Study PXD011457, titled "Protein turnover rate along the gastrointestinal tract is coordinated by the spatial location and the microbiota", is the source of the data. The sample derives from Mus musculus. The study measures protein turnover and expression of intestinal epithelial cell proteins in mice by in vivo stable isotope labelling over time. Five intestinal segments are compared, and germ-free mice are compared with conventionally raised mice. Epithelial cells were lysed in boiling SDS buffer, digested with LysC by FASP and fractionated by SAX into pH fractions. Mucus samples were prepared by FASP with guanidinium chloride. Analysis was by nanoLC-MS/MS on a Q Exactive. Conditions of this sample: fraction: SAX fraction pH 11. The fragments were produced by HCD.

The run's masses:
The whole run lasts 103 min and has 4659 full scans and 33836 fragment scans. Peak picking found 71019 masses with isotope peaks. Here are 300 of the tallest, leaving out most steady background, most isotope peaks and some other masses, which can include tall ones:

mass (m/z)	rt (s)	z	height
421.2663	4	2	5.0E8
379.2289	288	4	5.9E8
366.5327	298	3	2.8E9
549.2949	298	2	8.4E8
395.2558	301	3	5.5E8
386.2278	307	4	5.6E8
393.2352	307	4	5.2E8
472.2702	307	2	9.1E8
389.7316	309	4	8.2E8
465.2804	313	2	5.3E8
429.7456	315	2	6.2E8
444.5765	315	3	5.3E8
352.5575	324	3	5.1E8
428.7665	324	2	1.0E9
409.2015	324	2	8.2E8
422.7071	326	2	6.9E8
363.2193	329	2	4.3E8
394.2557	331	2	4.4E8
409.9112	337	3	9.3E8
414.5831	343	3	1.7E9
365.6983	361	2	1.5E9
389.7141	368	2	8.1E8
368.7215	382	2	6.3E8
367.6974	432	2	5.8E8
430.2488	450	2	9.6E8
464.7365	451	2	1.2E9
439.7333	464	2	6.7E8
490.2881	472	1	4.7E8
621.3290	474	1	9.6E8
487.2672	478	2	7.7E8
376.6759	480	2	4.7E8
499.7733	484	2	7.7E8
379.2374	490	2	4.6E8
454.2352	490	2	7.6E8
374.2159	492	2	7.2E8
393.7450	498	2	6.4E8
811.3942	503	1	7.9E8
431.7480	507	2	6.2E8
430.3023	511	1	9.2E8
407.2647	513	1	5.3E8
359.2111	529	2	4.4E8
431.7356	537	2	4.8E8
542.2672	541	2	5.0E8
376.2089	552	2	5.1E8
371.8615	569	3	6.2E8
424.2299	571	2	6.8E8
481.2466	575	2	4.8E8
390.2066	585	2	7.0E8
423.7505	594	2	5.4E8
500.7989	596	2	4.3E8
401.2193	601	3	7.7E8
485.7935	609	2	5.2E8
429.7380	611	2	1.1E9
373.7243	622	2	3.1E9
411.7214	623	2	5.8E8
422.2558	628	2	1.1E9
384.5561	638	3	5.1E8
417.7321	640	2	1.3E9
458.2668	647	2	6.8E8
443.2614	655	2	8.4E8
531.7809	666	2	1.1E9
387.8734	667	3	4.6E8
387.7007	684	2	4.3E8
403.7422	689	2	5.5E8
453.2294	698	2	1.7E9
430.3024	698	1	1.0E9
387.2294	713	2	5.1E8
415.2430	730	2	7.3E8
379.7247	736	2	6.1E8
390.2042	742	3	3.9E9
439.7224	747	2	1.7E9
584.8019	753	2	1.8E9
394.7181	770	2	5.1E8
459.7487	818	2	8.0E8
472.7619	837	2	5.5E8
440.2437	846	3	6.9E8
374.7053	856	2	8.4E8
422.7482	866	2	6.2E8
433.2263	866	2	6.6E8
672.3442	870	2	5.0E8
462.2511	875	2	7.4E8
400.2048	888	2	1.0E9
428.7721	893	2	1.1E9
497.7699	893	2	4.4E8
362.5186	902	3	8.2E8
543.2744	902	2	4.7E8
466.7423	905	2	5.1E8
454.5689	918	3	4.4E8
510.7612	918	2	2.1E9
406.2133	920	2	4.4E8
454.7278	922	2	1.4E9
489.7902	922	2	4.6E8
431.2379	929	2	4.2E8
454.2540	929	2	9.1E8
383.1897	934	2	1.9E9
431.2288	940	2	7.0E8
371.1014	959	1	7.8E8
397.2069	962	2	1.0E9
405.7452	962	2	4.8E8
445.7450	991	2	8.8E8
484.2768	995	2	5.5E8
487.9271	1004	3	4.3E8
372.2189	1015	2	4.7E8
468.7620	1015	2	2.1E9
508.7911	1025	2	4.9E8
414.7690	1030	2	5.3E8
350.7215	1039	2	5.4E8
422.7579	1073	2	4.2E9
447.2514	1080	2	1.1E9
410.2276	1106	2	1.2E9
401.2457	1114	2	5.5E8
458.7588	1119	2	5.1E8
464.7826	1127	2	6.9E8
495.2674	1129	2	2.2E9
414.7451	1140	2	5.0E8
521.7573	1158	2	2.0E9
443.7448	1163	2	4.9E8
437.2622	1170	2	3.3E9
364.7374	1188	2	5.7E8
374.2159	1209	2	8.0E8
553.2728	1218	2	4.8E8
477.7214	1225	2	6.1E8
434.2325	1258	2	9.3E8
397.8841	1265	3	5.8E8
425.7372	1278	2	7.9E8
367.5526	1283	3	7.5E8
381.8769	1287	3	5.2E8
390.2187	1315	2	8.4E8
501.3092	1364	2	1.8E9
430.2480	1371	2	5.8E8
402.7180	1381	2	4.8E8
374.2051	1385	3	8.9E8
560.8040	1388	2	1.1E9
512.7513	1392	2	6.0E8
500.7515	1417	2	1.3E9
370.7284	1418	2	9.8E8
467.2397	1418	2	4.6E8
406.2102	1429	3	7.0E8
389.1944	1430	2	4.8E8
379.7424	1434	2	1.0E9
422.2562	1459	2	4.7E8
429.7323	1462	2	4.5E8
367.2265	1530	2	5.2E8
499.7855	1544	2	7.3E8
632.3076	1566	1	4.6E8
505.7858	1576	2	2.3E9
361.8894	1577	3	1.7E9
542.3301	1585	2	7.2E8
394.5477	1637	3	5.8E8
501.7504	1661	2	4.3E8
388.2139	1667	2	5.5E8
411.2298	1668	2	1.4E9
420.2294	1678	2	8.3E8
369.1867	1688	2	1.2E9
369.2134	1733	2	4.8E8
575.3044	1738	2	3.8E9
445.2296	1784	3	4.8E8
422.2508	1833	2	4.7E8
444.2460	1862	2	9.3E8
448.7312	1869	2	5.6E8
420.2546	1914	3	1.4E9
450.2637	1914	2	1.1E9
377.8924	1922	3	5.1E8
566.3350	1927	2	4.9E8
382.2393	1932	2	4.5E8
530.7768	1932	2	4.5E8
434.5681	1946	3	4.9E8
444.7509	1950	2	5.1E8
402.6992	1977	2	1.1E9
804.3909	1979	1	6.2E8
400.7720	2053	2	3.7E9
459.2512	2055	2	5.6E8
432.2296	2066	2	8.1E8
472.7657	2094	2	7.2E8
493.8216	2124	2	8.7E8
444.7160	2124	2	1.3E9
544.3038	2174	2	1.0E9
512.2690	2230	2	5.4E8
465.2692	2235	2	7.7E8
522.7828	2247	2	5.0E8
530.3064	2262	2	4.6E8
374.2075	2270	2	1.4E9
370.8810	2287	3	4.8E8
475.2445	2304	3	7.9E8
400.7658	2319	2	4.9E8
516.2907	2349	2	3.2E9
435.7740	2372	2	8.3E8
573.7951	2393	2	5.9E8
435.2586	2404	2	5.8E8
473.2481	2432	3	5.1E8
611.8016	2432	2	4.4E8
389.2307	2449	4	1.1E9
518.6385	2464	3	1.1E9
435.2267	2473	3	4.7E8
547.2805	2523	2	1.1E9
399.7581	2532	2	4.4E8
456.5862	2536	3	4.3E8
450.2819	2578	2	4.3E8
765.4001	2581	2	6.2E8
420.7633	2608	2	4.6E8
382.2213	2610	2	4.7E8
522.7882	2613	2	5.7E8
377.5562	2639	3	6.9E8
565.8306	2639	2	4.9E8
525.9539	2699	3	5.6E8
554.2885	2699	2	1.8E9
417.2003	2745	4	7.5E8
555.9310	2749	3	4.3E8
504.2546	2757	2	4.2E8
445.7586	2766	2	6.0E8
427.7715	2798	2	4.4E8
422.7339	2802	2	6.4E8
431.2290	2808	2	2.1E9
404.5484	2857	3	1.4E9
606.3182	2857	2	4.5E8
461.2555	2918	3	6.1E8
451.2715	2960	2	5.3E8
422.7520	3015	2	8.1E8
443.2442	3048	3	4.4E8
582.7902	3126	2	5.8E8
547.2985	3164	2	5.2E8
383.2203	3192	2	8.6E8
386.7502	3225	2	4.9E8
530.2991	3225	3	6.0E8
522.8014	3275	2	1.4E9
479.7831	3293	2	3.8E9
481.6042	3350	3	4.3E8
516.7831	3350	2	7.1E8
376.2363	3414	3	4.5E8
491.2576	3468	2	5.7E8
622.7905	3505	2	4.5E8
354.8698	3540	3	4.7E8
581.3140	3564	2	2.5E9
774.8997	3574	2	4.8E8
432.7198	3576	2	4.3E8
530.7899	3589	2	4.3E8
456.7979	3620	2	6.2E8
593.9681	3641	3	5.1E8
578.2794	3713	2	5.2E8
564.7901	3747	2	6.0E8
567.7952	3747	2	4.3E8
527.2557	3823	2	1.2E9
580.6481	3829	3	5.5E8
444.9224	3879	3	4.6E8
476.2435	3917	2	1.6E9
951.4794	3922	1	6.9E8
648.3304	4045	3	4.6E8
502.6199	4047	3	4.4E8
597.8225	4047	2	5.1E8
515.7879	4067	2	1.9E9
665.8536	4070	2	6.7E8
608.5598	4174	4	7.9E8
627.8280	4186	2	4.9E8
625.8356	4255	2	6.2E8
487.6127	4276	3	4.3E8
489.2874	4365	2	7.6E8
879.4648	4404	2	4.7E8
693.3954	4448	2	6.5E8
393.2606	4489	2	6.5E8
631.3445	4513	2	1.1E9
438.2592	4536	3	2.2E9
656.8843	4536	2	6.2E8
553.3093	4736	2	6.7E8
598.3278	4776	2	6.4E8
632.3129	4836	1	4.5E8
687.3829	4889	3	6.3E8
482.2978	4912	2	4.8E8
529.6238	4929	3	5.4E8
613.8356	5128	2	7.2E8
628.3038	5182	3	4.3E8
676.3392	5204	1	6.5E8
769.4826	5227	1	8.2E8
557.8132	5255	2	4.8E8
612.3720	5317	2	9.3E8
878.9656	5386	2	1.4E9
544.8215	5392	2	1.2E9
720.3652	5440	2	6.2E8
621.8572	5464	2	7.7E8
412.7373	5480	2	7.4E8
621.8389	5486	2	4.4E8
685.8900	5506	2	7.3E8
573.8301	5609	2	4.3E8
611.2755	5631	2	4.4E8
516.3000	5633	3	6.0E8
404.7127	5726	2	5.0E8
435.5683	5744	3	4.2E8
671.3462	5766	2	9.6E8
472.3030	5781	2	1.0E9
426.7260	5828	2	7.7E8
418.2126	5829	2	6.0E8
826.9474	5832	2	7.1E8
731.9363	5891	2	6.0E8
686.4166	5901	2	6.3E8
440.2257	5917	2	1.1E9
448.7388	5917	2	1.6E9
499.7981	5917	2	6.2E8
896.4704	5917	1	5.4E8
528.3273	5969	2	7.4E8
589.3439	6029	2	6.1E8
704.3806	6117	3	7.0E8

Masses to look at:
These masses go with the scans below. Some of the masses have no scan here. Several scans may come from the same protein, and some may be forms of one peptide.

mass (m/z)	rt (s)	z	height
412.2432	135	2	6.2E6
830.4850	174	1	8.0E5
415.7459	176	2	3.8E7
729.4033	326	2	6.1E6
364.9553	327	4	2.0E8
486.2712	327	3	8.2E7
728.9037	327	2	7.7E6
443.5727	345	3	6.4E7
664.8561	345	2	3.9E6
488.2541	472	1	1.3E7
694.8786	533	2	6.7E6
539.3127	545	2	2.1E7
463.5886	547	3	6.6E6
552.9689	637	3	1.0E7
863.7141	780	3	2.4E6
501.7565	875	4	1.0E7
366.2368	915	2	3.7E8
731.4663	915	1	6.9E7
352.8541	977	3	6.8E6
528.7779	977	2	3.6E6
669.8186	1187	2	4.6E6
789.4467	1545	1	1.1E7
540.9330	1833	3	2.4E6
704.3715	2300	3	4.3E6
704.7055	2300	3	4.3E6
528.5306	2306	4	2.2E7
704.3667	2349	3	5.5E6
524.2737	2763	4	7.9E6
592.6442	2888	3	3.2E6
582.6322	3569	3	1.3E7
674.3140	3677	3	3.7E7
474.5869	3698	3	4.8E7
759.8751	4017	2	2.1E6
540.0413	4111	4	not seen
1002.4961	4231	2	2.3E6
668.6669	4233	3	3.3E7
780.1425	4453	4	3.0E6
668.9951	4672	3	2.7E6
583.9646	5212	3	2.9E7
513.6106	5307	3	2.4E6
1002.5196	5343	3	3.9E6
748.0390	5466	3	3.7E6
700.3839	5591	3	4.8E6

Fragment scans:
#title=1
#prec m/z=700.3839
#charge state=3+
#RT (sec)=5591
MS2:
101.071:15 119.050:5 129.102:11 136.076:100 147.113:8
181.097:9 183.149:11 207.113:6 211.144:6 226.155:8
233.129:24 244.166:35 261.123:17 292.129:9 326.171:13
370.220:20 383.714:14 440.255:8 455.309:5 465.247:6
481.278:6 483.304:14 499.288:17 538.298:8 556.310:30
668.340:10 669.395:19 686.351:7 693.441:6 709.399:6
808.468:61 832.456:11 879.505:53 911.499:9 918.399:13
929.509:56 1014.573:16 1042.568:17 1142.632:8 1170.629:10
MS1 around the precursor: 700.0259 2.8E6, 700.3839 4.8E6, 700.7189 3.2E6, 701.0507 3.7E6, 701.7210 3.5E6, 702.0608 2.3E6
Top candidate: VNRIPLDAYQPYLGPGTPK
Est. probability: 0.99
Source protein: Mitotic interactor and substrate of PLK1 (Misp, Q9D279)
Peaks accounted for: 136.076 imm Y; 808.468 b7+; 929.509 y9+; 879.505 b8+; 244.166 y2+; 556.310 y6+; 233.129 int(PY-CO); 370.220 b3+; 669.395 y7+; 499.288 y5+; 1042.568 b9+; 261.123 int(PY); 1014.573 a9+; 101.071 imm Q; 483.304 b4+; 326.171 int(PLD); 183.149 int(IP-CO); 832.456 y8+; 129.102 y1-H2O+; 1170.629 b10+; 292.129 int(YQ); 911.499 y9-H2O+; 1142.632 a10+; 538.298 y6-H2O+; 226.155 y2-H2O+; 440.255 b8++; 147.113 y1+; 481.278 y5-H2O+; 211.144 int(IP); 693.441 b6+; 455.309 a4+

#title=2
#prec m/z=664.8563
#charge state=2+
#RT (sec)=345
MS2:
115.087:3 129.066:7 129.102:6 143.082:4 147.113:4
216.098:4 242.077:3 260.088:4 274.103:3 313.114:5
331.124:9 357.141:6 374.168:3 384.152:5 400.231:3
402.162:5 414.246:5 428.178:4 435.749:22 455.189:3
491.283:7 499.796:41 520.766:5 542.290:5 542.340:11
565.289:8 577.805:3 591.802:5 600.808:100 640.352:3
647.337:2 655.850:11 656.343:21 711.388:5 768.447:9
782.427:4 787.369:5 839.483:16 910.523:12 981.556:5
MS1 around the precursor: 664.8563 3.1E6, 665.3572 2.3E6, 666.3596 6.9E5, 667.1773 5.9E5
Top candidate: AGSDAAASRPRAAK
Est. probability: 0.99
Source protein: Large ribosomal subunit protein eL6 (Rpl6, P47911)
Peaks accounted for: 499.796 y10++; 656.343 parent-NH3++; 839.483 y8-NH3+; 910.523 y9-NH3+; 655.850 parent-H2O++; 542.340 y5+; 331.124 b4+; 768.447 y7-NH3+; 491.283 y10-NH3++; 129.066 b2+; 129.102 y1-H2O+; 787.369 b9+; 591.802 b13++; 520.766 b11++; 313.114 b4-H2O+; 384.152 b5-H2O+; 402.162 b5+; 981.556 y10-NH3+; 147.113 y1+; 216.098 b3+; 260.088 int(GSD); 143.082 int(AA); 455.189 b6-H2O+; 274.103 int(SDA); 242.077 int(GSD-H2O); 374.168 a5+; 115.087 int(AA-CO)

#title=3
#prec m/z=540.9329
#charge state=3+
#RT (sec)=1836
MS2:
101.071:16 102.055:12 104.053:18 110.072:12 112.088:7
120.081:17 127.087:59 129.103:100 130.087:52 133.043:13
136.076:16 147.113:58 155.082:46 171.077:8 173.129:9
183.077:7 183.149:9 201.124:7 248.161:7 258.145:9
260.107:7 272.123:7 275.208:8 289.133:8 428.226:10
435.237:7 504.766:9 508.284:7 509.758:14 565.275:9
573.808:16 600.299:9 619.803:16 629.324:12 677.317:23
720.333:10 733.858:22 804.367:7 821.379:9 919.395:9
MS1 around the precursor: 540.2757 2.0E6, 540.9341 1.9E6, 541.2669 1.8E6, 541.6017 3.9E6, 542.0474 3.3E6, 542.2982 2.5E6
Top candidate: unidentified

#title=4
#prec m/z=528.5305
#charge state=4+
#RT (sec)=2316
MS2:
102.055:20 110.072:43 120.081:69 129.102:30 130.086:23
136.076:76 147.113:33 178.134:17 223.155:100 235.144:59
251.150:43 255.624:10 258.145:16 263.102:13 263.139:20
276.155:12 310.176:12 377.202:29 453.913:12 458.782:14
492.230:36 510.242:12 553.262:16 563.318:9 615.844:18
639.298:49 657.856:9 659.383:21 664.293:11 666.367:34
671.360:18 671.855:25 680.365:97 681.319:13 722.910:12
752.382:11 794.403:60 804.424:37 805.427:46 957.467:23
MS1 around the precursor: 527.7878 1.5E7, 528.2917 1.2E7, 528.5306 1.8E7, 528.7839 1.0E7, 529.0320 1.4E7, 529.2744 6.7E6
Top candidate: QLRKPRHQEGEIFDTEK
Est. probability: 0.99
Source protein: Large ribosomal subunit protein eL6 (Rpl6, P47911)
Peaks accounted for: 680.365 b11++; 120.081 imm F; 639.298 y5+; 110.072 imm H; 492.230 y4+; 147.113 y1+; 129.102 y1-H2O+; 377.202 y3+; 671.855 b11-NH3++; 130.086 y1-NH3+; 102.055 imm E; 615.844 b10++; 671.360 b11-H2O++; 258.145 y2-H2O+; 458.782 b7++; 263.102 int(FD); 276.155 y2+; 453.913 b11+++; 752.382 y6+

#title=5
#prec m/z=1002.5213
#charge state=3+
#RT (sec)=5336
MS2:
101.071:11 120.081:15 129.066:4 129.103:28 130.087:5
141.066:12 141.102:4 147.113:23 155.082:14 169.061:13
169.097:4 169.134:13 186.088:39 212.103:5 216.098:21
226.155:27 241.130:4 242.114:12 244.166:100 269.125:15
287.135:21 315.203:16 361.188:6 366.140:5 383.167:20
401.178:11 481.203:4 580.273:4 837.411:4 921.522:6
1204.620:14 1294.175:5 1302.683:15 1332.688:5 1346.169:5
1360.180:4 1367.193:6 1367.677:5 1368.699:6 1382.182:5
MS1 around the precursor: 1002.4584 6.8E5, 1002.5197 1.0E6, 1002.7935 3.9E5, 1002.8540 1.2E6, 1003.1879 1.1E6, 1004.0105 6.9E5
Top candidate: ANTNPVPC[+57.0215]GLTARETFPRTPPGINQAPK isolated at M+1
Est. probability: 0.90
Source protein: Mitotic interactor and substrate of PLK1 (Misp, Q9D279)
Peaks accounted for: 244.166 y2+; 186.088 b2+; 129.103 y1-H2O+; 226.155 y2-H2O+; 147.113 y1+; 287.135 b3+; 216.098 int(NT); 383.167 b4-H2O+; 315.203 y3+; 1302.683 y24++; 269.125 b3-H2O+; 120.081 imm F; 155.082 int(PG); 1204.620 y22++; 169.061 b2-NH3+; 101.071 imm Q; 401.178 b4+; 921.522 y9+; 130.087 y1-NH3+; 1294.175 y24-NH3++; 212.103 int(NP); 169.097 int(AP); 580.273 b6-NH3+; 481.203 b5-NH3+; 141.102 int(AP-CO)

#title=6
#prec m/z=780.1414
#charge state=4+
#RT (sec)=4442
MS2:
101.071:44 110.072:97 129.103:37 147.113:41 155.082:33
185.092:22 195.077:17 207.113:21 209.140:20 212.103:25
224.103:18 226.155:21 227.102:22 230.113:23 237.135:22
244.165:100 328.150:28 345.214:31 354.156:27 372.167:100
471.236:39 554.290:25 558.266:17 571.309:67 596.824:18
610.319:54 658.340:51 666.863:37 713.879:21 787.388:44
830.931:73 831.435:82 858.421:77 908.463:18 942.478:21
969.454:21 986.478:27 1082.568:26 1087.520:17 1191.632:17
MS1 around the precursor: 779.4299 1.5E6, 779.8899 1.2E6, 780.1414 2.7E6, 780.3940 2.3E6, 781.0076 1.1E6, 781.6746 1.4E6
Top candidate: SFHVSPARSIHIVNDPGSQTQAESPETPK isolated at M+1
Est. probability: 0.98
Source protein: Mitotic interactor and substrate of PLK1 (Misp, Q9D279)
Peaks accounted for: 372.167 b3+; 244.165 y2+; 110.072 imm H; 831.435 b15++ isotope; 858.421 y8+; 830.931 b15++; 571.309 y5+; 610.319 b11++; 658.340 y6+; 101.071 imm Q; 787.388 y7+; 147.113 y1+; 471.236 b4+; 666.863 b12++; 129.103 y1-H2O+; 155.082 int(PG); 345.214 y3+; 328.150 int(PET); 986.478 y9+; 354.156 b3-H2O+; 1082.568 b10+; 212.103 int(QT-H2O); 554.290 b15+++; 230.113 int(QT); 227.102 int(PE); 185.092 int(SP); 237.135 int(HV); 207.113 a2+; 969.454 y9-NH3+; 226.155 y2-H2O+; 942.478 b18-H2O++; 209.140 int(HV-CO); 558.266 b5+; 1087.520 y10+

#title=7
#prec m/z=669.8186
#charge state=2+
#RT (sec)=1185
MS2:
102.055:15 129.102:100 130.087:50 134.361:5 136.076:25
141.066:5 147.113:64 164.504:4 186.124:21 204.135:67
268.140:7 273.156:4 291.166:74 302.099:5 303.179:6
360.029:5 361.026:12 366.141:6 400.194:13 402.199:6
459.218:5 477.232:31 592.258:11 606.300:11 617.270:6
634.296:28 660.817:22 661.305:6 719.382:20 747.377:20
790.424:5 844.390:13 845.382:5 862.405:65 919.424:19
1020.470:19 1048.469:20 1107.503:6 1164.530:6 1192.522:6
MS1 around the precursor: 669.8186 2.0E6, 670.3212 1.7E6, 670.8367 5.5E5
Top candidate: QRDYALDGESGK
Est. probability: 0.99
Source protein: Signal recognition particle subunit SRP68 (Srp68, Q8BMA6)
Peaks accounted for: 129.102 y1-H2O+; 291.166 y3+; 204.135 y2+; 862.405 b7+; 147.113 y1+; 130.087 y1-NH3+; 477.232 y5+; 634.296 b5+; 136.076 imm Y; 660.817 parent-H2O++; 186.124 y2-H2O+; 747.377 b6+; 1048.469 b9+; 719.382 a6+; 919.424 b8+; 1020.470 a9+; 102.055 imm E; 400.194 b3+; 844.390 b7-H2O+; 592.258 y6+; 606.300 a5+; 268.140 b2-NH3+; 617.270 b5-NH3+; 402.199 y4-H2O+; 661.305 parent-NH3++; 1164.530 a11+; 1192.522 b11+; 459.218 y5-H2O+; 845.382 b7-NH3+; 302.099 int(DGE); 273.156 y3-H2O+

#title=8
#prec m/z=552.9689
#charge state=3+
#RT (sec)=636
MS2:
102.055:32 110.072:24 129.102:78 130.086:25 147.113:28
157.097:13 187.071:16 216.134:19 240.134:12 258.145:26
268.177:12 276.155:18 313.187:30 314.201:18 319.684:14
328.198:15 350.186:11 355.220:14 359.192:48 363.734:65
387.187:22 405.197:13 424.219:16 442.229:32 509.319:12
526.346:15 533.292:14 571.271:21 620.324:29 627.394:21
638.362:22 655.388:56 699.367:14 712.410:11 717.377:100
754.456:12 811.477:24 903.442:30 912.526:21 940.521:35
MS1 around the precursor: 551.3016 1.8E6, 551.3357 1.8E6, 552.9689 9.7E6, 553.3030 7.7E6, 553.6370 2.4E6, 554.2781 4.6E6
Top candidate: RKIIENGETEK[+57.0215]PVS
Est. probability: 0.25
Lower-ranked matches: RKIIENGETE[+57.0215]KPVS (prob. 0.05)
Source protein: Oligoribonuclease, mitochondrial (Rexo2, Q9D8S4), if the peptide is right
Peaks accounted for (first sequence): 717.377 y6+; 359.192 y6++; 940.521 b8+; 102.055 imm E; 903.442 y8+; 811.477 b7+; 912.526 a8+; 699.367 y6-H2O+; 754.456 b6+; 268.177 b2-NH3+; 350.186 y6-H2O++

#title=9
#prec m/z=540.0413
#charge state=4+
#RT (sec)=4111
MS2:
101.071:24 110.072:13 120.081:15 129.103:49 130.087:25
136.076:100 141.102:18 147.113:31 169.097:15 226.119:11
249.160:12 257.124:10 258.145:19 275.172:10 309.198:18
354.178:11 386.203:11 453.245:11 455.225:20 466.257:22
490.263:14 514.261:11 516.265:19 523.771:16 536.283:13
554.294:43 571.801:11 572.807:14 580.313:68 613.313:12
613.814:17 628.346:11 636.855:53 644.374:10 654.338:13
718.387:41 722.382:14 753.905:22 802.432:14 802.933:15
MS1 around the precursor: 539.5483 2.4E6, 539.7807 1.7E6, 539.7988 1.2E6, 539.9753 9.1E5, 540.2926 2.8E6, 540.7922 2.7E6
Top candidate: TPQGAVPAYLLDREGQSRAK
Est. probability: 0.90
Source protein: Ribosome biogenesis protein NSA2 homolog (Nsa2, Q9CR47)
Peaks accounted for: 136.076 imm Y; 580.313 y10++; 636.855 y11++; 129.103 y1-H2O+; 554.294 b6+; 718.387 y12++; 147.113 y1+; 130.087 y1-NH3+; 101.071 imm Q; 466.257 y8++; 753.905 y13++; 455.225 b5+; 141.102 int(PA-CO); 523.771 y9++; 169.097 int(PA); 802.933 y14++ isotope; 802.432 y14++; 722.382 b8+; 536.283 b6-H2O+; 354.178 int(PQGA); 453.245 int(PQGAV); 226.119 int(PQ); 514.261 int(LDRE); 571.801 y10-NH3++; 257.124 int(QGA)

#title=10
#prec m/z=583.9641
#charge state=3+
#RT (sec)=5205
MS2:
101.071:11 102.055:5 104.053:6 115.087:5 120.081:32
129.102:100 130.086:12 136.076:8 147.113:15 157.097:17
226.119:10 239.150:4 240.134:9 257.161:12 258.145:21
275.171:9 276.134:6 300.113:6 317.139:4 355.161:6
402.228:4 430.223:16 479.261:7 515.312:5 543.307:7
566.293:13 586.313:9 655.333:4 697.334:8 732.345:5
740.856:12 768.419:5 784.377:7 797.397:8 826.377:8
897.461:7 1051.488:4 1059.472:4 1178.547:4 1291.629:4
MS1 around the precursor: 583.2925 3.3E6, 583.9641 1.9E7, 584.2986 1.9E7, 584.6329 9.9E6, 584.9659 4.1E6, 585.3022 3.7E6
Top candidate: GVIC[+57.0215]RLPQEMSGFQK
Est. probability: 0.99
Source protein: Complement component receptor 1-like protein (Cr1l, Q64735)
Peaks accounted for: 129.102 a2+; 120.081 imm F; 258.145 y2-NH3+; 157.097 b2+; 430.223 int(IC[+57.0215]R); 147.113 y1+; 566.293 y5+; 257.161 y2-H2O+; 130.086 y1-NH3+; 740.856 y12++; 101.071 imm Q; 226.119 int(PQ); 586.313 b5+; 275.171 y2+; 240.134 y4++; 697.334 y6+; 797.397 y13++; 826.377 y7+; 543.307 int(IC[+57.0215]RL); 479.261 y4+; 104.053 imm M; 276.134 int(FQ); 355.161 int(PQE); 732.345 y12-NH3++; 102.055 imm E; 1051.488 y9+; 317.139 int(C[+57.0215]R)

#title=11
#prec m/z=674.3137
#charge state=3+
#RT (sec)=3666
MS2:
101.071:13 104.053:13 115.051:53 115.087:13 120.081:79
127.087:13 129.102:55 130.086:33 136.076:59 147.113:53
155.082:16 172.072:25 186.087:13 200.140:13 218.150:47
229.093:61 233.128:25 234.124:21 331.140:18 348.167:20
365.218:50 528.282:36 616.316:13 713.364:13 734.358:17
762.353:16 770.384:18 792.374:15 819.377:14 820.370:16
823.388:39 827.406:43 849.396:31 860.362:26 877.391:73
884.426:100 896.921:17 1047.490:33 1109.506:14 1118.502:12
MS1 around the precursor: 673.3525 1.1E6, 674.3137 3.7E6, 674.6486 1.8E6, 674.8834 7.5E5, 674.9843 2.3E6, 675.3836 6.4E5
Top candidate: unassigned

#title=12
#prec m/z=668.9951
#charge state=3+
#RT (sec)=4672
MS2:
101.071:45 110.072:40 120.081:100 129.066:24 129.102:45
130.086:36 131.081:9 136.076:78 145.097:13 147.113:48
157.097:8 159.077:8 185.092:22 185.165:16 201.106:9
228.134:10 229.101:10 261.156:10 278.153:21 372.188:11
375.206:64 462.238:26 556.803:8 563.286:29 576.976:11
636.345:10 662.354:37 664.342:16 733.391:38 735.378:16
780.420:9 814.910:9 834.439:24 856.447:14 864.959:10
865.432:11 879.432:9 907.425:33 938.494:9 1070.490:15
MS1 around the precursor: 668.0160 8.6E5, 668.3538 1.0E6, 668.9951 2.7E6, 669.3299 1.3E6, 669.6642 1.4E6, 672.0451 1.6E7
Top candidate: ASTGPHLAN[+0.9840]GYTTAVTSPMK
Est. probability: 0.95
Source protein: Mitotic interactor and substrate of PLK1 (Misp, Q9D279)
Peaks accounted for: 136.076 imm Y; 375.206 y3+; 147.113 y1+; 129.102 y1-H2O+; 110.072 imm H; 733.391 y7+; 662.354 y6+; 130.086 y1-NH3+; 907.425 b10+; 563.286 y5+; 462.238 y4+; 834.439 y8+; 185.092 int(SP); 278.153 y2+; 735.378 b8+; 664.342 b7+; 1070.490 b11+; 229.101 int(PM); 636.345 a7+; 201.106 int(PM-CO); 879.432 a10+; 131.081 a2+; 159.077 b2+; 157.097 int(SP-CO)

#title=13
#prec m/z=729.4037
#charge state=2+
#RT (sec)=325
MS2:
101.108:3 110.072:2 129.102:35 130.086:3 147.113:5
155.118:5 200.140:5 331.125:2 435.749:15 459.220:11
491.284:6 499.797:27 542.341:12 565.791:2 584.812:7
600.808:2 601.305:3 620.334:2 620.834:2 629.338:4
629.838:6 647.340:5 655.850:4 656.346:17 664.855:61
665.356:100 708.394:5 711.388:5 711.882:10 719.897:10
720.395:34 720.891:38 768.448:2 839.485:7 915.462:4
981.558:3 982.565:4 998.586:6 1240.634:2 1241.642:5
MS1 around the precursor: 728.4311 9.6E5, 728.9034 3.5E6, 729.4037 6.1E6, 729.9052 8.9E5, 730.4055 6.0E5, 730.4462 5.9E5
Top candidate: KAGSDAAASRPRAAK isolated at M+1
Est. probability: 0.99
Source protein: Large ribosomal subunit protein eL6 (Rpl6, P47911)
Peaks accounted for: 665.356 y14++ isotope; 664.855 y14++; 720.891 parent-NH3++ isotope; 129.102 y1-H2O+; 720.395 parent-NH3++; 499.797 y10++; 656.346 y14-NH3++; 542.341 y5+; 459.220 b5+; 719.897 parent-H2O++; 839.485 y8-NH3+; 584.812 b12++; 491.284 y10-NH3++; 629.838 y13++ isotope; 998.586 y10+; 147.113 y1+; 200.140 b2+; 1241.642 y13-NH3+ isotope; 647.340 b14-NH3++; 629.338 y13++; 655.850 b14++; 915.462 b10+; 982.565 y10-NH3+ isotope; 981.558 y10-NH3+; 130.086 y1-NH3+; 101.108 a1+; 1240.634 y13-NH3+; 620.834 b13++ isotope; 331.125 int(AGSD); 620.334 b13++; 768.448 y7-NH3+

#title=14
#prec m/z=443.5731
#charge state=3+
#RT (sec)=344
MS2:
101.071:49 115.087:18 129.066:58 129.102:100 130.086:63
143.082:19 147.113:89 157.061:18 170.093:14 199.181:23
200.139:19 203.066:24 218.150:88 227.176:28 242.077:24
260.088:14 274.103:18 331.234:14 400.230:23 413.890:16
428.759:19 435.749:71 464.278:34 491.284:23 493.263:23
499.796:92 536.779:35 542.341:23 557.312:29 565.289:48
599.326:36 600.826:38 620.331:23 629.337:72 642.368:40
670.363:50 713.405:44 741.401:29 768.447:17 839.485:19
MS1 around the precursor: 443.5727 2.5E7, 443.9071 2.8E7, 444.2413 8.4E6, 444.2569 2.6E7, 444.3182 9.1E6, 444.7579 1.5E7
Same neutral mass as scan 2, in a different charge state and at about the same time. Shared peaks include that scan's b2+, y1+, y5+ and y10++.
Top candidate: AGSDAAASRPRAAK
Est. probability: 0.99
Source protein: Large ribosomal subunit protein eL6 (Rpl6, P47911)
Peaks accounted for: 129.102 y1-H2O+; 499.796 y10++; 147.113 y1+; 218.150 y2+; 629.337 y13++; 130.086 y1-NH3+; 129.066 b2+; 101.071 a2+; 600.826 y12++; 464.278 y9++; 557.312 y11++; 203.066 int(SD); 242.077 int(GSD-H2O); 542.341 y5+; 620.331 y13-H2O++; 491.284 y10-NH3++; 428.759 y8++; 839.485 y8-NH3+; 143.082 int(AA); 200.139 y2-H2O+; 115.087 int(AA-CO); 274.103 int(SDA); 768.447 y7-NH3+; 260.088 int(GSD)

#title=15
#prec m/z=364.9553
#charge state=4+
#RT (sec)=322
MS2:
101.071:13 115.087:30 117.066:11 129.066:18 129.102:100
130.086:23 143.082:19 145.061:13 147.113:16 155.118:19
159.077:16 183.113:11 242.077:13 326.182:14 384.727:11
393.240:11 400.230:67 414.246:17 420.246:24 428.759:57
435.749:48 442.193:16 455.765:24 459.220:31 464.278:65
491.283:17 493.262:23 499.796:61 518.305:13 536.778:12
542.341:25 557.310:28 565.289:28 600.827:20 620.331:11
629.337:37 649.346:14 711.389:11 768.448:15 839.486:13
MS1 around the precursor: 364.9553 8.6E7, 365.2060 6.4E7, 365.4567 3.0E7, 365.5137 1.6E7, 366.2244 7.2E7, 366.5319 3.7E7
Relative to scan 2, the neutral mass is about 128.09 Da heavier. Shared peaks include that scan's y1+, y5+ and y10++. Moved by the same mass: that scan's b4+ to 459.220 (b5+ here).
Top candidate: KAGSDAAASRPRAAK
Est. probability: 0.99
Source protein: Large ribosomal subunit protein eL6 (Rpl6, P47911)
Peaks accounted for: 129.102 y1-H2O+; 464.278 y9++; 499.796 y10++; 428.759 y8++; 629.337 y13++; 459.220 b5+; 115.087 int(AA-CO); 557.310 y11++; 542.341 y5+; 455.765 y9-NH3++; 420.246 y8-NH3++; 130.086 y1-NH3+; 600.827 y12++; 143.082 int(AA); 129.066 int(AG); 491.283 y10-NH3++; 442.193 b5-NH3+; 159.077 int(AS); 147.113 y1+; 768.448 y7-NH3+; 326.182 b4-H2O+; 101.071 int(AG-CO); 145.061 int(GS); 839.486 y8-NH3+; 183.113 b2-NH3+; 620.331 b13++; 117.066 int(GS-CO); 384.727 y7-NH3++; 393.240 y7++

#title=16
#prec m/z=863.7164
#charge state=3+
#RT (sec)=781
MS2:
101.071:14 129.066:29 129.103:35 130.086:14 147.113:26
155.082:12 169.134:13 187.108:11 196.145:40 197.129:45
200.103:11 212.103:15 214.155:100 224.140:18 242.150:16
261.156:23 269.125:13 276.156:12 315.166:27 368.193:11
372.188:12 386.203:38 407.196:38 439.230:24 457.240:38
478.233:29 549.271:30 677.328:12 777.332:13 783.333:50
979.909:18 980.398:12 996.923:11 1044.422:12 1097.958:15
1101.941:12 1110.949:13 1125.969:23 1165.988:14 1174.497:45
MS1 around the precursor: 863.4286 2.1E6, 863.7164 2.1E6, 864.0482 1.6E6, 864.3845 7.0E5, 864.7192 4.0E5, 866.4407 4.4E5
Top candidate: QIPGGGSGGGGSGSGGGGGGSGGGRSAGGDENK
Est. probability: 0.60
Source protein: Signal recognition particle subunit SRP68 (Srp68, Q8BMA6), if the peptide is right
Peaks accounted for: 214.155 a2+; 783.333 y31+++; 1174.497 y31++; 129.103 y1-H2O+; 147.113 y1+; 1125.969 y30++; 261.156 y2+; 224.140 b2-H2O+; 242.150 b2+; 212.103 int(PGG); 101.071 a1+; 130.086 y1-NH3+; 1165.988 y31-NH3++; 269.125 int(PGGG); 777.332 y8+; 372.188 y3-H2O+; 996.923 y26++

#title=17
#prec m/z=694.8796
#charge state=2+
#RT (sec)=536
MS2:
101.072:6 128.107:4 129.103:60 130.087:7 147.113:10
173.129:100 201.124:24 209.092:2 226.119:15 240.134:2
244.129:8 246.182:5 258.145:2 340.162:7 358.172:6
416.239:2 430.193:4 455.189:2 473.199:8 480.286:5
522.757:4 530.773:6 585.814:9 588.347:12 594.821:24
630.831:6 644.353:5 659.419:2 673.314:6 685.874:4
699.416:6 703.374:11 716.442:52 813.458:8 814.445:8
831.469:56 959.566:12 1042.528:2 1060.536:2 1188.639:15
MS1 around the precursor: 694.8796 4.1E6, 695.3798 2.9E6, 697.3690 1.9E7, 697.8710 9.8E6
Top candidate: TVGGDKN[+0.9840]GGTRVVK
Est. probability: 0.99
Source protein: Large ribosomal subunit protein eL6 (Rpl6, P47911)
Peaks accounted for: 173.129 a2+; 129.103 y1-H2O+; 831.469 y8+; 716.442 y7+; 201.124 b2+; 594.821 y12++; 1188.639 y12+; 959.566 y9+; 147.113 y1+; 585.814 y12-H2O++; 244.129 int(DK); 814.445 y8-NH3+; 813.458 y8-H2O+; 130.087 y1-NH3+; 673.314 b7+; 699.416 y7-NH3+; 358.172 int(GGDK); 480.286 y9++; 644.353 y13++; 246.182 y2+; 685.874 parent-H2O++; 430.193 b5+; 522.757 b11++; 416.239 y8++; 258.145 b3+; 659.419 y6+; 240.134 b3-H2O+

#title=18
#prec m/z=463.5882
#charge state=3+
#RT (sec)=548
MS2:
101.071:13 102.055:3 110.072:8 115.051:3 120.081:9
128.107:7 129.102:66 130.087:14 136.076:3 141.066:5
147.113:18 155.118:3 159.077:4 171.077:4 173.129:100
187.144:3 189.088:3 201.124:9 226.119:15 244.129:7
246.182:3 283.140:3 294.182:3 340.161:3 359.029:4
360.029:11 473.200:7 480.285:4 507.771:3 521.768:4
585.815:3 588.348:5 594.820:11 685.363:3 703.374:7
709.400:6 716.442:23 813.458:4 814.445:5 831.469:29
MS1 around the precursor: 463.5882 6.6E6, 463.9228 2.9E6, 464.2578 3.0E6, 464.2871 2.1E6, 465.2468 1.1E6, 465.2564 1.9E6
The same neutral mass as scan 17, at another charge and at about the same time. Recurring here: that scan's b2+, y1+, y2+, y7+, y8+, y9++ and y12++.
Top candidate: TVGGDKN[+0.9840]GGTRVVK
Est. probability: 0.99
Source protein: Large ribosomal subunit protein eL6 (Rpl6, P47911)
Peaks accounted for: 173.129 y3++; 129.102 y1-H2O+; 831.469 y8+; 716.442 y7+; 147.113 y1+; 130.087 y1-NH3+; 594.820 y12++; 201.124 b2+; 244.129 int(DK); 814.445 y8-NH3+; 141.066 int(GT-H2O); 813.458 y8-H2O+; 480.285 y9++; 159.077 int(GT); 585.815 y12-H2O++; 246.182 y2+; 115.051 int(GG)

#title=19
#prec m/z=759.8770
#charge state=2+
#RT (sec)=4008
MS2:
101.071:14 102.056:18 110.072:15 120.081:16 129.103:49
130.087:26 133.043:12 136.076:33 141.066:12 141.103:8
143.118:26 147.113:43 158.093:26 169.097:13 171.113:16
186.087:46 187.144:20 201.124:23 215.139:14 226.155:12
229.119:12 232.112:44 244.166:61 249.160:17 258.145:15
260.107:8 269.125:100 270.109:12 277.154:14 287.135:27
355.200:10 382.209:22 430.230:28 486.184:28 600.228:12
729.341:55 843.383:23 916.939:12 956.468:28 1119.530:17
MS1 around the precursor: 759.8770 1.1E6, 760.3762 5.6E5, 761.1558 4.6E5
Top candidate: NATLYLNPSDGEPK
Est. probability: 0.99
Source protein: Advillin (Avil, O88398)
Peaks accounted for: 269.125 b3-H2O+; 244.166 y2+; 729.341 y7+; 129.103 y1-H2O+; 186.087 b2+; 147.113 y1+; 136.076 imm Y; 956.468 y9+; 486.184 int(PSDGE); 430.230 y4+; 287.135 b3+; 158.093 a2+; 130.087 y1-NH3+; 843.383 y8+; 382.209 b4-H2O+; 187.144 int(TL-CO); 102.056 imm E; 249.160 int(LY-CO); 1119.530 y10+; 277.154 int(LY); 215.139 int(TL); 270.109 b3-NH3+; 226.155 y2-H2O+; 355.200 y3-H2O+

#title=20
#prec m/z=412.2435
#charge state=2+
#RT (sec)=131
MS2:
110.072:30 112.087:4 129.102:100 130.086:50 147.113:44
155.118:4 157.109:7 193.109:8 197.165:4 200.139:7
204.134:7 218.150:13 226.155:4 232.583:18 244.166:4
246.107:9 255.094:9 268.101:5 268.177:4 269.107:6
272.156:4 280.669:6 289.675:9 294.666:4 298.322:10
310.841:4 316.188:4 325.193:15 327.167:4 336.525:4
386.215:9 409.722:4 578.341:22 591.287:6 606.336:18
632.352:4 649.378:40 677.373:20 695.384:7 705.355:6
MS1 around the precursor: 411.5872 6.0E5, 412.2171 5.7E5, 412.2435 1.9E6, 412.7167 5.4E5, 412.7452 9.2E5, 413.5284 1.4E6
Top candidate: RKYSAAK
Est. probability: 0.85
Source protein: Large ribosomal subunit protein eL6 (Rpl6, P47911)
Peaks accounted for: 129.102 y1-H2O+; 130.086 y1-NH3+; 147.113 y1+; 649.378 y6-H2O+; 578.341 a5+; 677.373 b6+; 606.336 b5+; 325.193 y6-H2O++; 218.150 y2+; 200.139 y2-H2O+; 268.177 b2-NH3+; 294.666 b5-H2O++; 272.156 y3-NH3+; 112.087 imm R-NH3

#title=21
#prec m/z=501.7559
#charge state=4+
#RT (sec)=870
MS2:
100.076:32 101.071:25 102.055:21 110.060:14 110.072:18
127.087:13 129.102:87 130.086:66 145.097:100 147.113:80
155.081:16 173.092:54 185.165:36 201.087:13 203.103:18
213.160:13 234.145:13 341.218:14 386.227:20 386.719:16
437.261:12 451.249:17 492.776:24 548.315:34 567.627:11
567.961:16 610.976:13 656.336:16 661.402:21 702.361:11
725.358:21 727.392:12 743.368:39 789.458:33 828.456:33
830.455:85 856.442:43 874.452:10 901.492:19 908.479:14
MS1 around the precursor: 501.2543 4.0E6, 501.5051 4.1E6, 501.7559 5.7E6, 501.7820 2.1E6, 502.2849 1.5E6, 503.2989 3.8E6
Top candidate: ATESPRHVSESSGRSLSSK isolated at M+2
Est. probability: 0.90
Source protein: Mitotic interactor and substrate of PLK1 (Misp, Q9D279)
Peaks accounted for: 145.097 a2+; 129.102 y1-H2O+; 147.113 y1+; 130.086 y1-NH3+; 173.092 b2+; 102.055 imm E; 110.072 imm H; 155.081 b2-H2O+; 567.961 y16+++ isotope; 908.479 y9+; 234.145 y2+; 567.627 y16+++

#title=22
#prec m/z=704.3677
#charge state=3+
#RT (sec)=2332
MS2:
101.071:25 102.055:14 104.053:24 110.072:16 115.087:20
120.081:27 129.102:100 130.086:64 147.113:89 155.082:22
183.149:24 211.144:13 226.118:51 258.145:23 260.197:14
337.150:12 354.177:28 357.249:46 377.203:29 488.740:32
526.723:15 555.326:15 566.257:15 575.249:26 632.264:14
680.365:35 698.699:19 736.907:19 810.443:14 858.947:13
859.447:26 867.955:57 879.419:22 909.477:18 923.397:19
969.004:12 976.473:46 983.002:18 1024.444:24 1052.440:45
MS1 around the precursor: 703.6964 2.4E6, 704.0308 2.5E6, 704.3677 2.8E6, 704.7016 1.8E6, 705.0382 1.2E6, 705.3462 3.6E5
The same neutral mass as scan 4, in a different charge state and at about the same time. Shared peaks include that scan's b11++, y1+ and y3+.
Top candidate: QLRKPRHQEGEIFDTEK
Est. probability: 0.90
Source protein: Large ribosomal subunit protein eL6 (Rpl6, P47911)
Peaks accounted for: 129.102 y1-H2O+; 147.113 y1+; 130.086 y1-NH3+; 867.955 b14++; 680.365 b11++; 377.203 y3+; 120.081 imm F; 859.447 b14-NH3++; 101.071 a1+; 258.145 y2-H2O+; 698.699 parent-NH3+++; 736.907 b12++; 983.002 b16++; 909.477 b15-H2O++; 110.072 imm H; 102.055 imm E; 810.443 b13++; 858.947 b14-H2O++

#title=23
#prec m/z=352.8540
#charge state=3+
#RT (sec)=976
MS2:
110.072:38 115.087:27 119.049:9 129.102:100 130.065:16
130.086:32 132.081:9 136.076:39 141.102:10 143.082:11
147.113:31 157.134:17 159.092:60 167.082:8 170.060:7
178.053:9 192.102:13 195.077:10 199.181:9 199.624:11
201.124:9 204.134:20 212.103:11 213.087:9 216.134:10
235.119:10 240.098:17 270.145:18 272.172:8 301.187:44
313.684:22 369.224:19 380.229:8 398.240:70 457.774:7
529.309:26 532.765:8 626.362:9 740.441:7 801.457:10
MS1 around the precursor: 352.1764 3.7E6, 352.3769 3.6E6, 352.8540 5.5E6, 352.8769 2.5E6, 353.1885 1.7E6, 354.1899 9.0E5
Top candidate: QEWSKPPGK
Est. probability: 0.99
Source protein: Mitotic interactor and substrate of PLK1 (Misp, Q9D279)
Peaks accounted for: 129.102 y1-H2O+; 398.240 y4+; 159.092 imm W; 301.187 y3+; 130.086 y1-NH3+; 147.113 y1+; 204.134 y2+; 240.098 b2-H2O+; 199.624 y4++; 380.229 y4-H2O+

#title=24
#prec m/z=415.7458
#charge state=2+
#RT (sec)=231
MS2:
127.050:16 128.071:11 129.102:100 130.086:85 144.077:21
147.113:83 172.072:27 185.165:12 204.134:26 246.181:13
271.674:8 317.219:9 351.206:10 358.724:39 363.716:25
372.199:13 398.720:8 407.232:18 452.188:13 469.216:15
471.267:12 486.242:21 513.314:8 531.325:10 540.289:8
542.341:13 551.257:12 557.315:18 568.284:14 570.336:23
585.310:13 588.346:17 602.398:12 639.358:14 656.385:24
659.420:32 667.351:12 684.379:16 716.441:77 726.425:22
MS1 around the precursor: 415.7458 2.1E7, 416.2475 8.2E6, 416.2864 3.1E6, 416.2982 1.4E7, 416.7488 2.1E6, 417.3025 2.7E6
Relative to scan 18, this peptide measures about 558.27 Da lighter. Recurring here: that scan's y1+, y2+ and y7+.
Top candidate: NGGTRVVK
Est. probability: 0.99
Source protein: Large ribosomal subunit protein eL6 (Rpl6, P47911)
Peaks accounted for: 129.102 y1-H2O+; 130.086 y1-NH3+; 147.113 y1+; 716.441 y7+; 358.724 y7++; 659.420 y6+; 172.072 b2+; 656.385 a7+; 486.242 b5+; 144.077 a2+; 557.315 a6+; 407.232 parent-NH3++; 684.379 b7+; 469.216 b5-NH3+; 568.284 b6-NH3+; 372.199 int(GGTR); 585.310 b6+; 246.181 y2+; 667.351 b7-NH3+; 602.398 y5+

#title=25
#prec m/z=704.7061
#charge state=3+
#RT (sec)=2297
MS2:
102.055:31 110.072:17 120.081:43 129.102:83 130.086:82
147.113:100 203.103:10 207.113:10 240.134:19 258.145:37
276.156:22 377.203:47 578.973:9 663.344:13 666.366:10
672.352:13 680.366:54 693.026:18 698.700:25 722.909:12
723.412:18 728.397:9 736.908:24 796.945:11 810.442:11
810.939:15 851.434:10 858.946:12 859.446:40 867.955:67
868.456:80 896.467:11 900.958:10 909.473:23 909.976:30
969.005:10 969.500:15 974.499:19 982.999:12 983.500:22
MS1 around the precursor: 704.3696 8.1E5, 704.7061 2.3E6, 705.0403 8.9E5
Top candidate: QLRKPRHQEGEIFDTEK isolated at M+1
Est. probability: 0.90
Source protein: Large ribosomal subunit protein eL6 (Rpl6, P47911)
Peaks accounted for: 147.113 y1+; 129.102 y1-H2O+; 130.086 y1-NH3+; 868.456 b14++ isotope; 867.955 b14++; 680.366 b11++; 377.203 y3+; 120.081 imm F; 859.446 b14-NH3++; 258.145 y2-H2O+; 102.055 imm E; 909.976 b15-H2O++ isotope; 698.700 parent-NH3+++; 736.908 b12++; 909.473 b15-H2O++; 983.500 b16++ isotope; 276.156 y2+; 110.072 imm H; 810.939 b13++ isotope; 982.999 b16++; 858.946 b14-H2O++; 810.442 b13++; 728.397 b12-NH3++

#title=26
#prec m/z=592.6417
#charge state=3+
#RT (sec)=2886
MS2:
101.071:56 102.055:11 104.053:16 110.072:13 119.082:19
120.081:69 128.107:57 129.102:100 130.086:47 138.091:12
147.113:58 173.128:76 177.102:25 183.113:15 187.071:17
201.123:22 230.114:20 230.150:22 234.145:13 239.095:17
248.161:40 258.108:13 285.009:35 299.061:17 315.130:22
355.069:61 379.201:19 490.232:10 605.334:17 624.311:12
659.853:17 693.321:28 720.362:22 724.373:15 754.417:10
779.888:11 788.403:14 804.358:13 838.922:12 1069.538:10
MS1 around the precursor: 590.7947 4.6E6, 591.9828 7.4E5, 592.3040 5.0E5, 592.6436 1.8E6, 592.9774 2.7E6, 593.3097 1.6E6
Top candidate: VTQELRN[+0.9840]IQGEQMTK
Est. probability: 0.65
Lower-ranked matches: VTQELRNIQ[+0.9840]GEQMTK (prob. 0.15); VTQELRNIQGEQMTK isolated at M+1 (prob. 0.05)
Source protein: F-BAR and double SH3 domains protein 2 (Fchsd2, Q3USJ8)
Peaks accounted for (first sequence): 129.102 y1-H2O+; 173.128 a2+; 147.113 y1+; 101.071 imm Q; 130.086 y1-NH3+; 248.161 y2+; 693.321 y6+; 230.150 y2-H2O+; 315.130 int(QGE); 201.123 b2+; 230.114 int(TQ); 379.201 y3+; 187.071 int(GE); 659.853 y11++; 104.053 imm M; 183.113 b2-H2O+; 724.373 y12++; 788.403 y13++; 804.358 y7-NH3+; 258.108 int(QE); 838.922 y14++; 779.888 y13-NH3++; 102.055 imm E; 490.232 y4-NH3+

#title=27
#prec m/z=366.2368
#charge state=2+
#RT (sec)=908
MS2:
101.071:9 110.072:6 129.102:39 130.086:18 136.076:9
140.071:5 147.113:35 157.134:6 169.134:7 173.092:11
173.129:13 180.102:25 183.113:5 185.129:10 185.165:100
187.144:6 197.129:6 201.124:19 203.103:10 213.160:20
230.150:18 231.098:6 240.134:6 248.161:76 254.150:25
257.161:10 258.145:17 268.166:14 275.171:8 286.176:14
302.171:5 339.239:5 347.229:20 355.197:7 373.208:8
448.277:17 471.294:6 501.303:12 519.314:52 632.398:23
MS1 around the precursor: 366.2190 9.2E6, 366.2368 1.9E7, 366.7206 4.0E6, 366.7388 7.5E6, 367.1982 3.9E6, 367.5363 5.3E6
Top candidate: VLATVTK
Est. probability: 0.95
Source protein: Large ribosomal subunit protein eL6 (Rpl6, P47911)
Peaks accounted for: 185.165 a2+; 248.161 y2+; 519.314 y5+; 129.102 y1-H2O+; 147.113 y1+; 632.398 y6+; 347.229 y3+; 213.160 b2+; 201.124 int(TV); 230.150 y2-H2O+; 130.086 y1-NH3+; 448.277 y4+; 268.166 int(LAT-H2O); 286.176 int(LAT); 173.129 int(TV-CO); 501.303 y5-H2O+; 173.092 int(AT); 185.129 int(LA); 373.208 int(ATVT); 157.134 int(LA-CO); 183.113 int(TV-H2O); 302.171 int(TVT)

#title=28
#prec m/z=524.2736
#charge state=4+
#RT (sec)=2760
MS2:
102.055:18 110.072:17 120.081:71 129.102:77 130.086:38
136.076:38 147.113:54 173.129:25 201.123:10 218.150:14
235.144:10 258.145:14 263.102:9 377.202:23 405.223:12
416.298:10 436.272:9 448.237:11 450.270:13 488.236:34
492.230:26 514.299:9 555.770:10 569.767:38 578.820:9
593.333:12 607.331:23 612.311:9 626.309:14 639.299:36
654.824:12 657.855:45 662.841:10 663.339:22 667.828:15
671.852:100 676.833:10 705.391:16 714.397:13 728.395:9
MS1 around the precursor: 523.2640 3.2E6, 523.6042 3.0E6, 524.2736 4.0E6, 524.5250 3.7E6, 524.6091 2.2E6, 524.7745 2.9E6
Relative to scan 22, this peptide measures about 17.02 Da lighter. Shared peaks include scan 22's y1+ and y3+. Moved by the same mass, divided by the ion's charge: that scan's b11++ to 671.852, b12++ to 728.395.
Top candidate: [-17.0265]-QLRKPRHQEGEIFDTEK
Est. probability: 0.99
Source protein: Large ribosomal subunit protein eL6 (Rpl6, P47911)
Peaks accounted for: 671.852 b11++; 129.102 y1-H2O+; 120.081 imm F; 147.113 y1+; 130.086 y1-NH3+; 639.299 y5+; 492.230 y4+; 377.202 y3+; 607.331 b10++; 663.339 b11-NH3++; 102.055 imm E; 110.072 imm H; 258.145 y2-H2O+; 450.270 b7++; 405.223 b10+++; 448.237 b11+++; 662.841 b11-H2O++; 578.820 b9++; 263.102 int(FD); 514.299 b8++; 728.395 b12++

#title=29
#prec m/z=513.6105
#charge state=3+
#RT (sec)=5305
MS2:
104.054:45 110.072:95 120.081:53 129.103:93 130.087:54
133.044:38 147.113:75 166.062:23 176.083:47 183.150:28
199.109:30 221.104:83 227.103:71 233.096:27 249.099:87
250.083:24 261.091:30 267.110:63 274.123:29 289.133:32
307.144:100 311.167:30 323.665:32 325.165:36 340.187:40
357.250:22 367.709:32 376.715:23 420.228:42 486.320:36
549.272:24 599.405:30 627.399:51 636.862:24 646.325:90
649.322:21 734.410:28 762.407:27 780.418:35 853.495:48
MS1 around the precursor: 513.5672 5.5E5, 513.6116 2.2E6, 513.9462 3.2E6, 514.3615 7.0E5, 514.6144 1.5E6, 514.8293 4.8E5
Top candidate: EHPRFLIPELC[+57.0215]K
Est. probability: 0.99
Source protein: Methylthioribulose-1-phosphate dehydratase (Apip, Q9WVQ5)
Peaks accounted for: 307.144 y2+; 110.072 imm H; 129.103 y1-H2O+; 646.325 y5+; 249.099 b2-H2O+; 147.113 y1+; 227.103 int(PE); 267.110 b2+; 130.087 y1-NH3+; 120.081 imm F; 627.399 int(PRFLI); 420.228 y3+; 340.187 int(IPE); 133.044 imm C(cam); 325.165 b5-H2O++; 780.418 b6+; 323.665 y5++; 289.133 y2-H2O+; 199.109 int(PE-CO); 274.123 int(LC[+57.0215]); 762.407 b6-H2O+; 549.272 y4+; 636.862 y10++; 649.322 b5-H2O+

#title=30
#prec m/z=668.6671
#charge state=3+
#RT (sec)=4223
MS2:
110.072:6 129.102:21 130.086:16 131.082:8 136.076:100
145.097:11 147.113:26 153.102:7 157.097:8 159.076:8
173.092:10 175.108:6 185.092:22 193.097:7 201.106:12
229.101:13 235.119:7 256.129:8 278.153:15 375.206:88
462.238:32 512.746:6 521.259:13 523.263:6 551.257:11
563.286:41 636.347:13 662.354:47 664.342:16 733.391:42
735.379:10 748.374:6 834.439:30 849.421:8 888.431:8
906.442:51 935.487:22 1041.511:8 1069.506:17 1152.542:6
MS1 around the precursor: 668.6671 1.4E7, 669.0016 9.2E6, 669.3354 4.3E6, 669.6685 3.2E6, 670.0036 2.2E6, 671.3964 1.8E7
Compared with scan 12, the neutral mass is about 0.98 Da lighter. The peaks in common include scan 12's y1+, y2+, y3+, y4+, y5+, y6+, y7+ and y8+. Shifted by that mass: scan 12's b10+ to 906.442, b11+ to 1069.506.
Top candidate: ASTGPHLANGYTTAVTSPMK
Est. probability: 0.99
Source protein: Mitotic interactor and substrate of PLK1 (Misp, Q9D279)
Peaks accounted for: 136.076 imm Y; 375.206 y3+; 906.442 b10+; 662.354 y6+; 733.391 y7+; 563.286 y5+; 462.238 y4+; 834.439 y8+; 147.113 y1+; 185.092 int(SP); 935.487 y9+; 129.102 y1-H2O+; 1069.506 b11+; 130.086 y1-NH3+; 664.342 b7+; 278.153 y2+; 229.101 int(PM); 636.347 a7+; 201.106 int(PM-CO); 551.257 b6+; 145.097 int(TA-CO); 735.379 b8+; 173.092 int(TA); 159.076 b2+; 1041.511 a11+; 849.421 b9+; 131.082 a2+; 157.097 int(SP-CO); 256.129 int(TGP); 888.431 b10-H2O+; 235.119 int(PH); 523.263 a6+; 110.072 imm H; 1152.542 b12-H2O+

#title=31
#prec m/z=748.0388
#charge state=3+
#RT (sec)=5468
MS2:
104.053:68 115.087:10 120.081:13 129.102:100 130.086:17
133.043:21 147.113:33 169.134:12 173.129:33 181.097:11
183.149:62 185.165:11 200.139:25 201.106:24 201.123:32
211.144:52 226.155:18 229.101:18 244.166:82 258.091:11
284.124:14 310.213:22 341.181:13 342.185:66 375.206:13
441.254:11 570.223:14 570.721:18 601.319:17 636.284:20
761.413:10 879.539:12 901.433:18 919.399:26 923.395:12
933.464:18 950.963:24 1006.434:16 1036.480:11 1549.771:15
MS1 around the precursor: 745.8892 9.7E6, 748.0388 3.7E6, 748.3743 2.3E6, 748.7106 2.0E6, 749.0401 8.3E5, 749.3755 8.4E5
Top candidate: MPLVVSRINPESPADTC[+57.0215]MPK
Est. probability: 0.90
Source protein: Tyrosine-protein phosphatase non-receptor type 3 (Ptpn3, A2ALK8)
Peaks accounted for: 129.102 y1-H2O+; 244.166 y2+; 104.053 imm M; 342.185 b3+; 183.149 int(PL-CO); 211.144 int(PL); 147.113 y1+; 919.399 y8+; 950.963 y17++; 201.106 a2+; 310.213 int(PLV); 133.043 imm C(cam); 636.284 y5+; 901.433 y16++; 229.101 b2+; 226.155 y2-H2O+; 130.086 y1-NH3+; 1006.434 y9+; 284.124 int(PAD); 375.206 y3+; 441.254 b4+

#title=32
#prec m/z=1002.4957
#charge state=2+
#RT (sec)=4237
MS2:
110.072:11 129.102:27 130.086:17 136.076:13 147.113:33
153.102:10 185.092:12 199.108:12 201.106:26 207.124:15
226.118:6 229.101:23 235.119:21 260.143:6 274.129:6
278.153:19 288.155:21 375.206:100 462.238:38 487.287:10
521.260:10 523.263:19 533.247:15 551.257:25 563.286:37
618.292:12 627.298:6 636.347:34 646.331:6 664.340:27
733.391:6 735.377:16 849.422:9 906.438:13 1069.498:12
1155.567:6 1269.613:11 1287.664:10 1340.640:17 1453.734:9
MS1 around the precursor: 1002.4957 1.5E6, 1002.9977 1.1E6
The same neutral mass as scan 30, in a different charge state and at about the same time. Shared peaks include scan 30's b10+, b11+, y1+, y2+, y3+, y4+, y5+ and y7+.
Top candidate: ASTGPHLANGYTTAVTSPMK
Est. probability: 0.99
Source protein: Mitotic interactor and substrate of PLK1 (Misp, Q9D279)
Peaks accounted for: 375.206 y3+; 462.238 y4+; 563.286 y5+; 636.347 a7+; 147.113 y1+; 664.340 b7+; 129.102 y1-H2O+; 201.106 int(PM-CO); 551.257 b6+; 229.101 int(PM); 288.155 int(VTS); 235.119 int(PH); 278.153 y2+; 523.263 a6+; 130.086 y1-NH3+; 1340.640 y13+; 735.377 b8+; 533.247 b6-H2O+; 207.124 int(PH-CO); 906.438 b10+; 136.076 imm Y; 185.092 int(SP); 1069.498 b11+; 110.072 imm H; 1269.613 y12+; 849.422 b9+; 1453.734 y14+; 733.391 y7+; 1155.567 y11+; 646.331 b7-H2O+; 627.298 b13-H2O++; 260.143 y2-H2O+

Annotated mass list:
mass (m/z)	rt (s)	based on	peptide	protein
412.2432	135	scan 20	RKYSAAK	Rpl6
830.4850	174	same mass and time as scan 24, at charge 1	NGGTRVVK	Rpl6
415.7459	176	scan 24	NGGTRVVK	Rpl6
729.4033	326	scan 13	KAGSDAAASRPRAAK isolated at M+1	Rpl6
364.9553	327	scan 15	KAGSDAAASRPRAAK	Rpl6
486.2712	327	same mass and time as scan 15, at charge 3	KAGSDAAASRPRAAK	Rpl6
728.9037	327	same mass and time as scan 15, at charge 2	KAGSDAAASRPRAAK	Rpl6
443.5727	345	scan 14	AGSDAAASRPRAAK	Rpl6
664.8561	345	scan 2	AGSDAAASRPRAAK	Rpl6
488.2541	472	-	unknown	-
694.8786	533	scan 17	TVGGDKN[+0.9840]GGTRVVK	Rpl6
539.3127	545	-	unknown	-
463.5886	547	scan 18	TVGGDKN[+0.9840]GGTRVVK	Rpl6
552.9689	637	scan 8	RKIIENGETEK[+57.0215]PVS (only a guess)	Rexo2, if the peptide is right
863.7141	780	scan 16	QIPGGGSGGGGSGSGGGGGGSGGGRSAGGDENK (uncertain)	Srp68, if the peptide is right
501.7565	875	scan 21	ATESPRHVSESSGRSLSSK isolated at M+2	Misp
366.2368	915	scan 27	VLATVTK	Rpl6
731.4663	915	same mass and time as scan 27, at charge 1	VLATVTK	Rpl6
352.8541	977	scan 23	QEWSKPPGK	Misp
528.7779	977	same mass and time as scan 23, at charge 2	QEWSKPPGK	Misp
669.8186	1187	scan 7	QRDYALDGESGK	Srp68
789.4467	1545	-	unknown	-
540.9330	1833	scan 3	unknown	-
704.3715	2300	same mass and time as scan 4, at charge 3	QLRKPRHQEGEIFDTEK	Rpl6
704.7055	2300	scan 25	QLRKPRHQEGEIFDTEK isolated at M+1	Rpl6
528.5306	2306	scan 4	QLRKPRHQEGEIFDTEK	Rpl6
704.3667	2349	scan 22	QLRKPRHQEGEIFDTEK	Rpl6
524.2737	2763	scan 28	[-17.0265]-QLRKPRHQEGEIFDTEK	Rpl6
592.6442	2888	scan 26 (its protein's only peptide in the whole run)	VTQELRN[+0.9840]IQGEQMTK (uncertain)	Fchsd2 (rests on one peptide)
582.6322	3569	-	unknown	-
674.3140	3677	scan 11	unknown	-
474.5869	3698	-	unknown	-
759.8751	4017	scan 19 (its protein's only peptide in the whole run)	NATLYLNPSDGEPK	Avil (rests on one peptide)
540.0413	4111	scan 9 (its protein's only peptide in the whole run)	TPQGAVPAYLLDREGQSRAK	Nsa2 (rests on one peptide)
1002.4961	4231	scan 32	ASTGPHLANGYTTAVTSPMK	Misp
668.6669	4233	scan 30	ASTGPHLANGYTTAVTSPMK	Misp
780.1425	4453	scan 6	SFHVSPARSIHIVNDPGSQTQAESPETPK isolated at M+1	Misp
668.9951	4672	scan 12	ASTGPHLAN[+0.9840]GYTTAVTSPMK	Misp
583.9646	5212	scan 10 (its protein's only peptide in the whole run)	GVIC[+57.0215]RLPQEMSGFQK	Cr1l (rests on one peptide)
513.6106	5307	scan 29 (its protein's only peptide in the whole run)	EHPRFLIPELC[+57.0215]K	Apip (rests on one peptide)
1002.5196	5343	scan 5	ANTNPVPC[+57.0215]GLTARETFPRTPPGINQAPK isolated at M+1	Misp
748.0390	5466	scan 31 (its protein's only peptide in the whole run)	MPLVVSRINPESPADTC[+57.0215]MPK	Ptpn3 (rests on one peptide)
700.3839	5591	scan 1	VNRIPLDAYQPYLGPGTPK	Misp

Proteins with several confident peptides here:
- Scans 1, 5, 6, 12, 21, 23, 30 and 32: 6 peptides of Mitotic interactor and substrate of PLK1 (Misp, Q9D279). These scans cover residues 176-223, 230-258, 385-403 and 431-458 of its 648 residues.
- Scans 2, 4, 13, 14, 15, 17, 18, 20, 22, 24, 25, 27 and 28: 7 peptides of Large ribosomal subunit protein eL6 (Rpl6, P47911). These scans cover residues 18-32, 78-84, 96-116 and 229-245 of its 296 residues.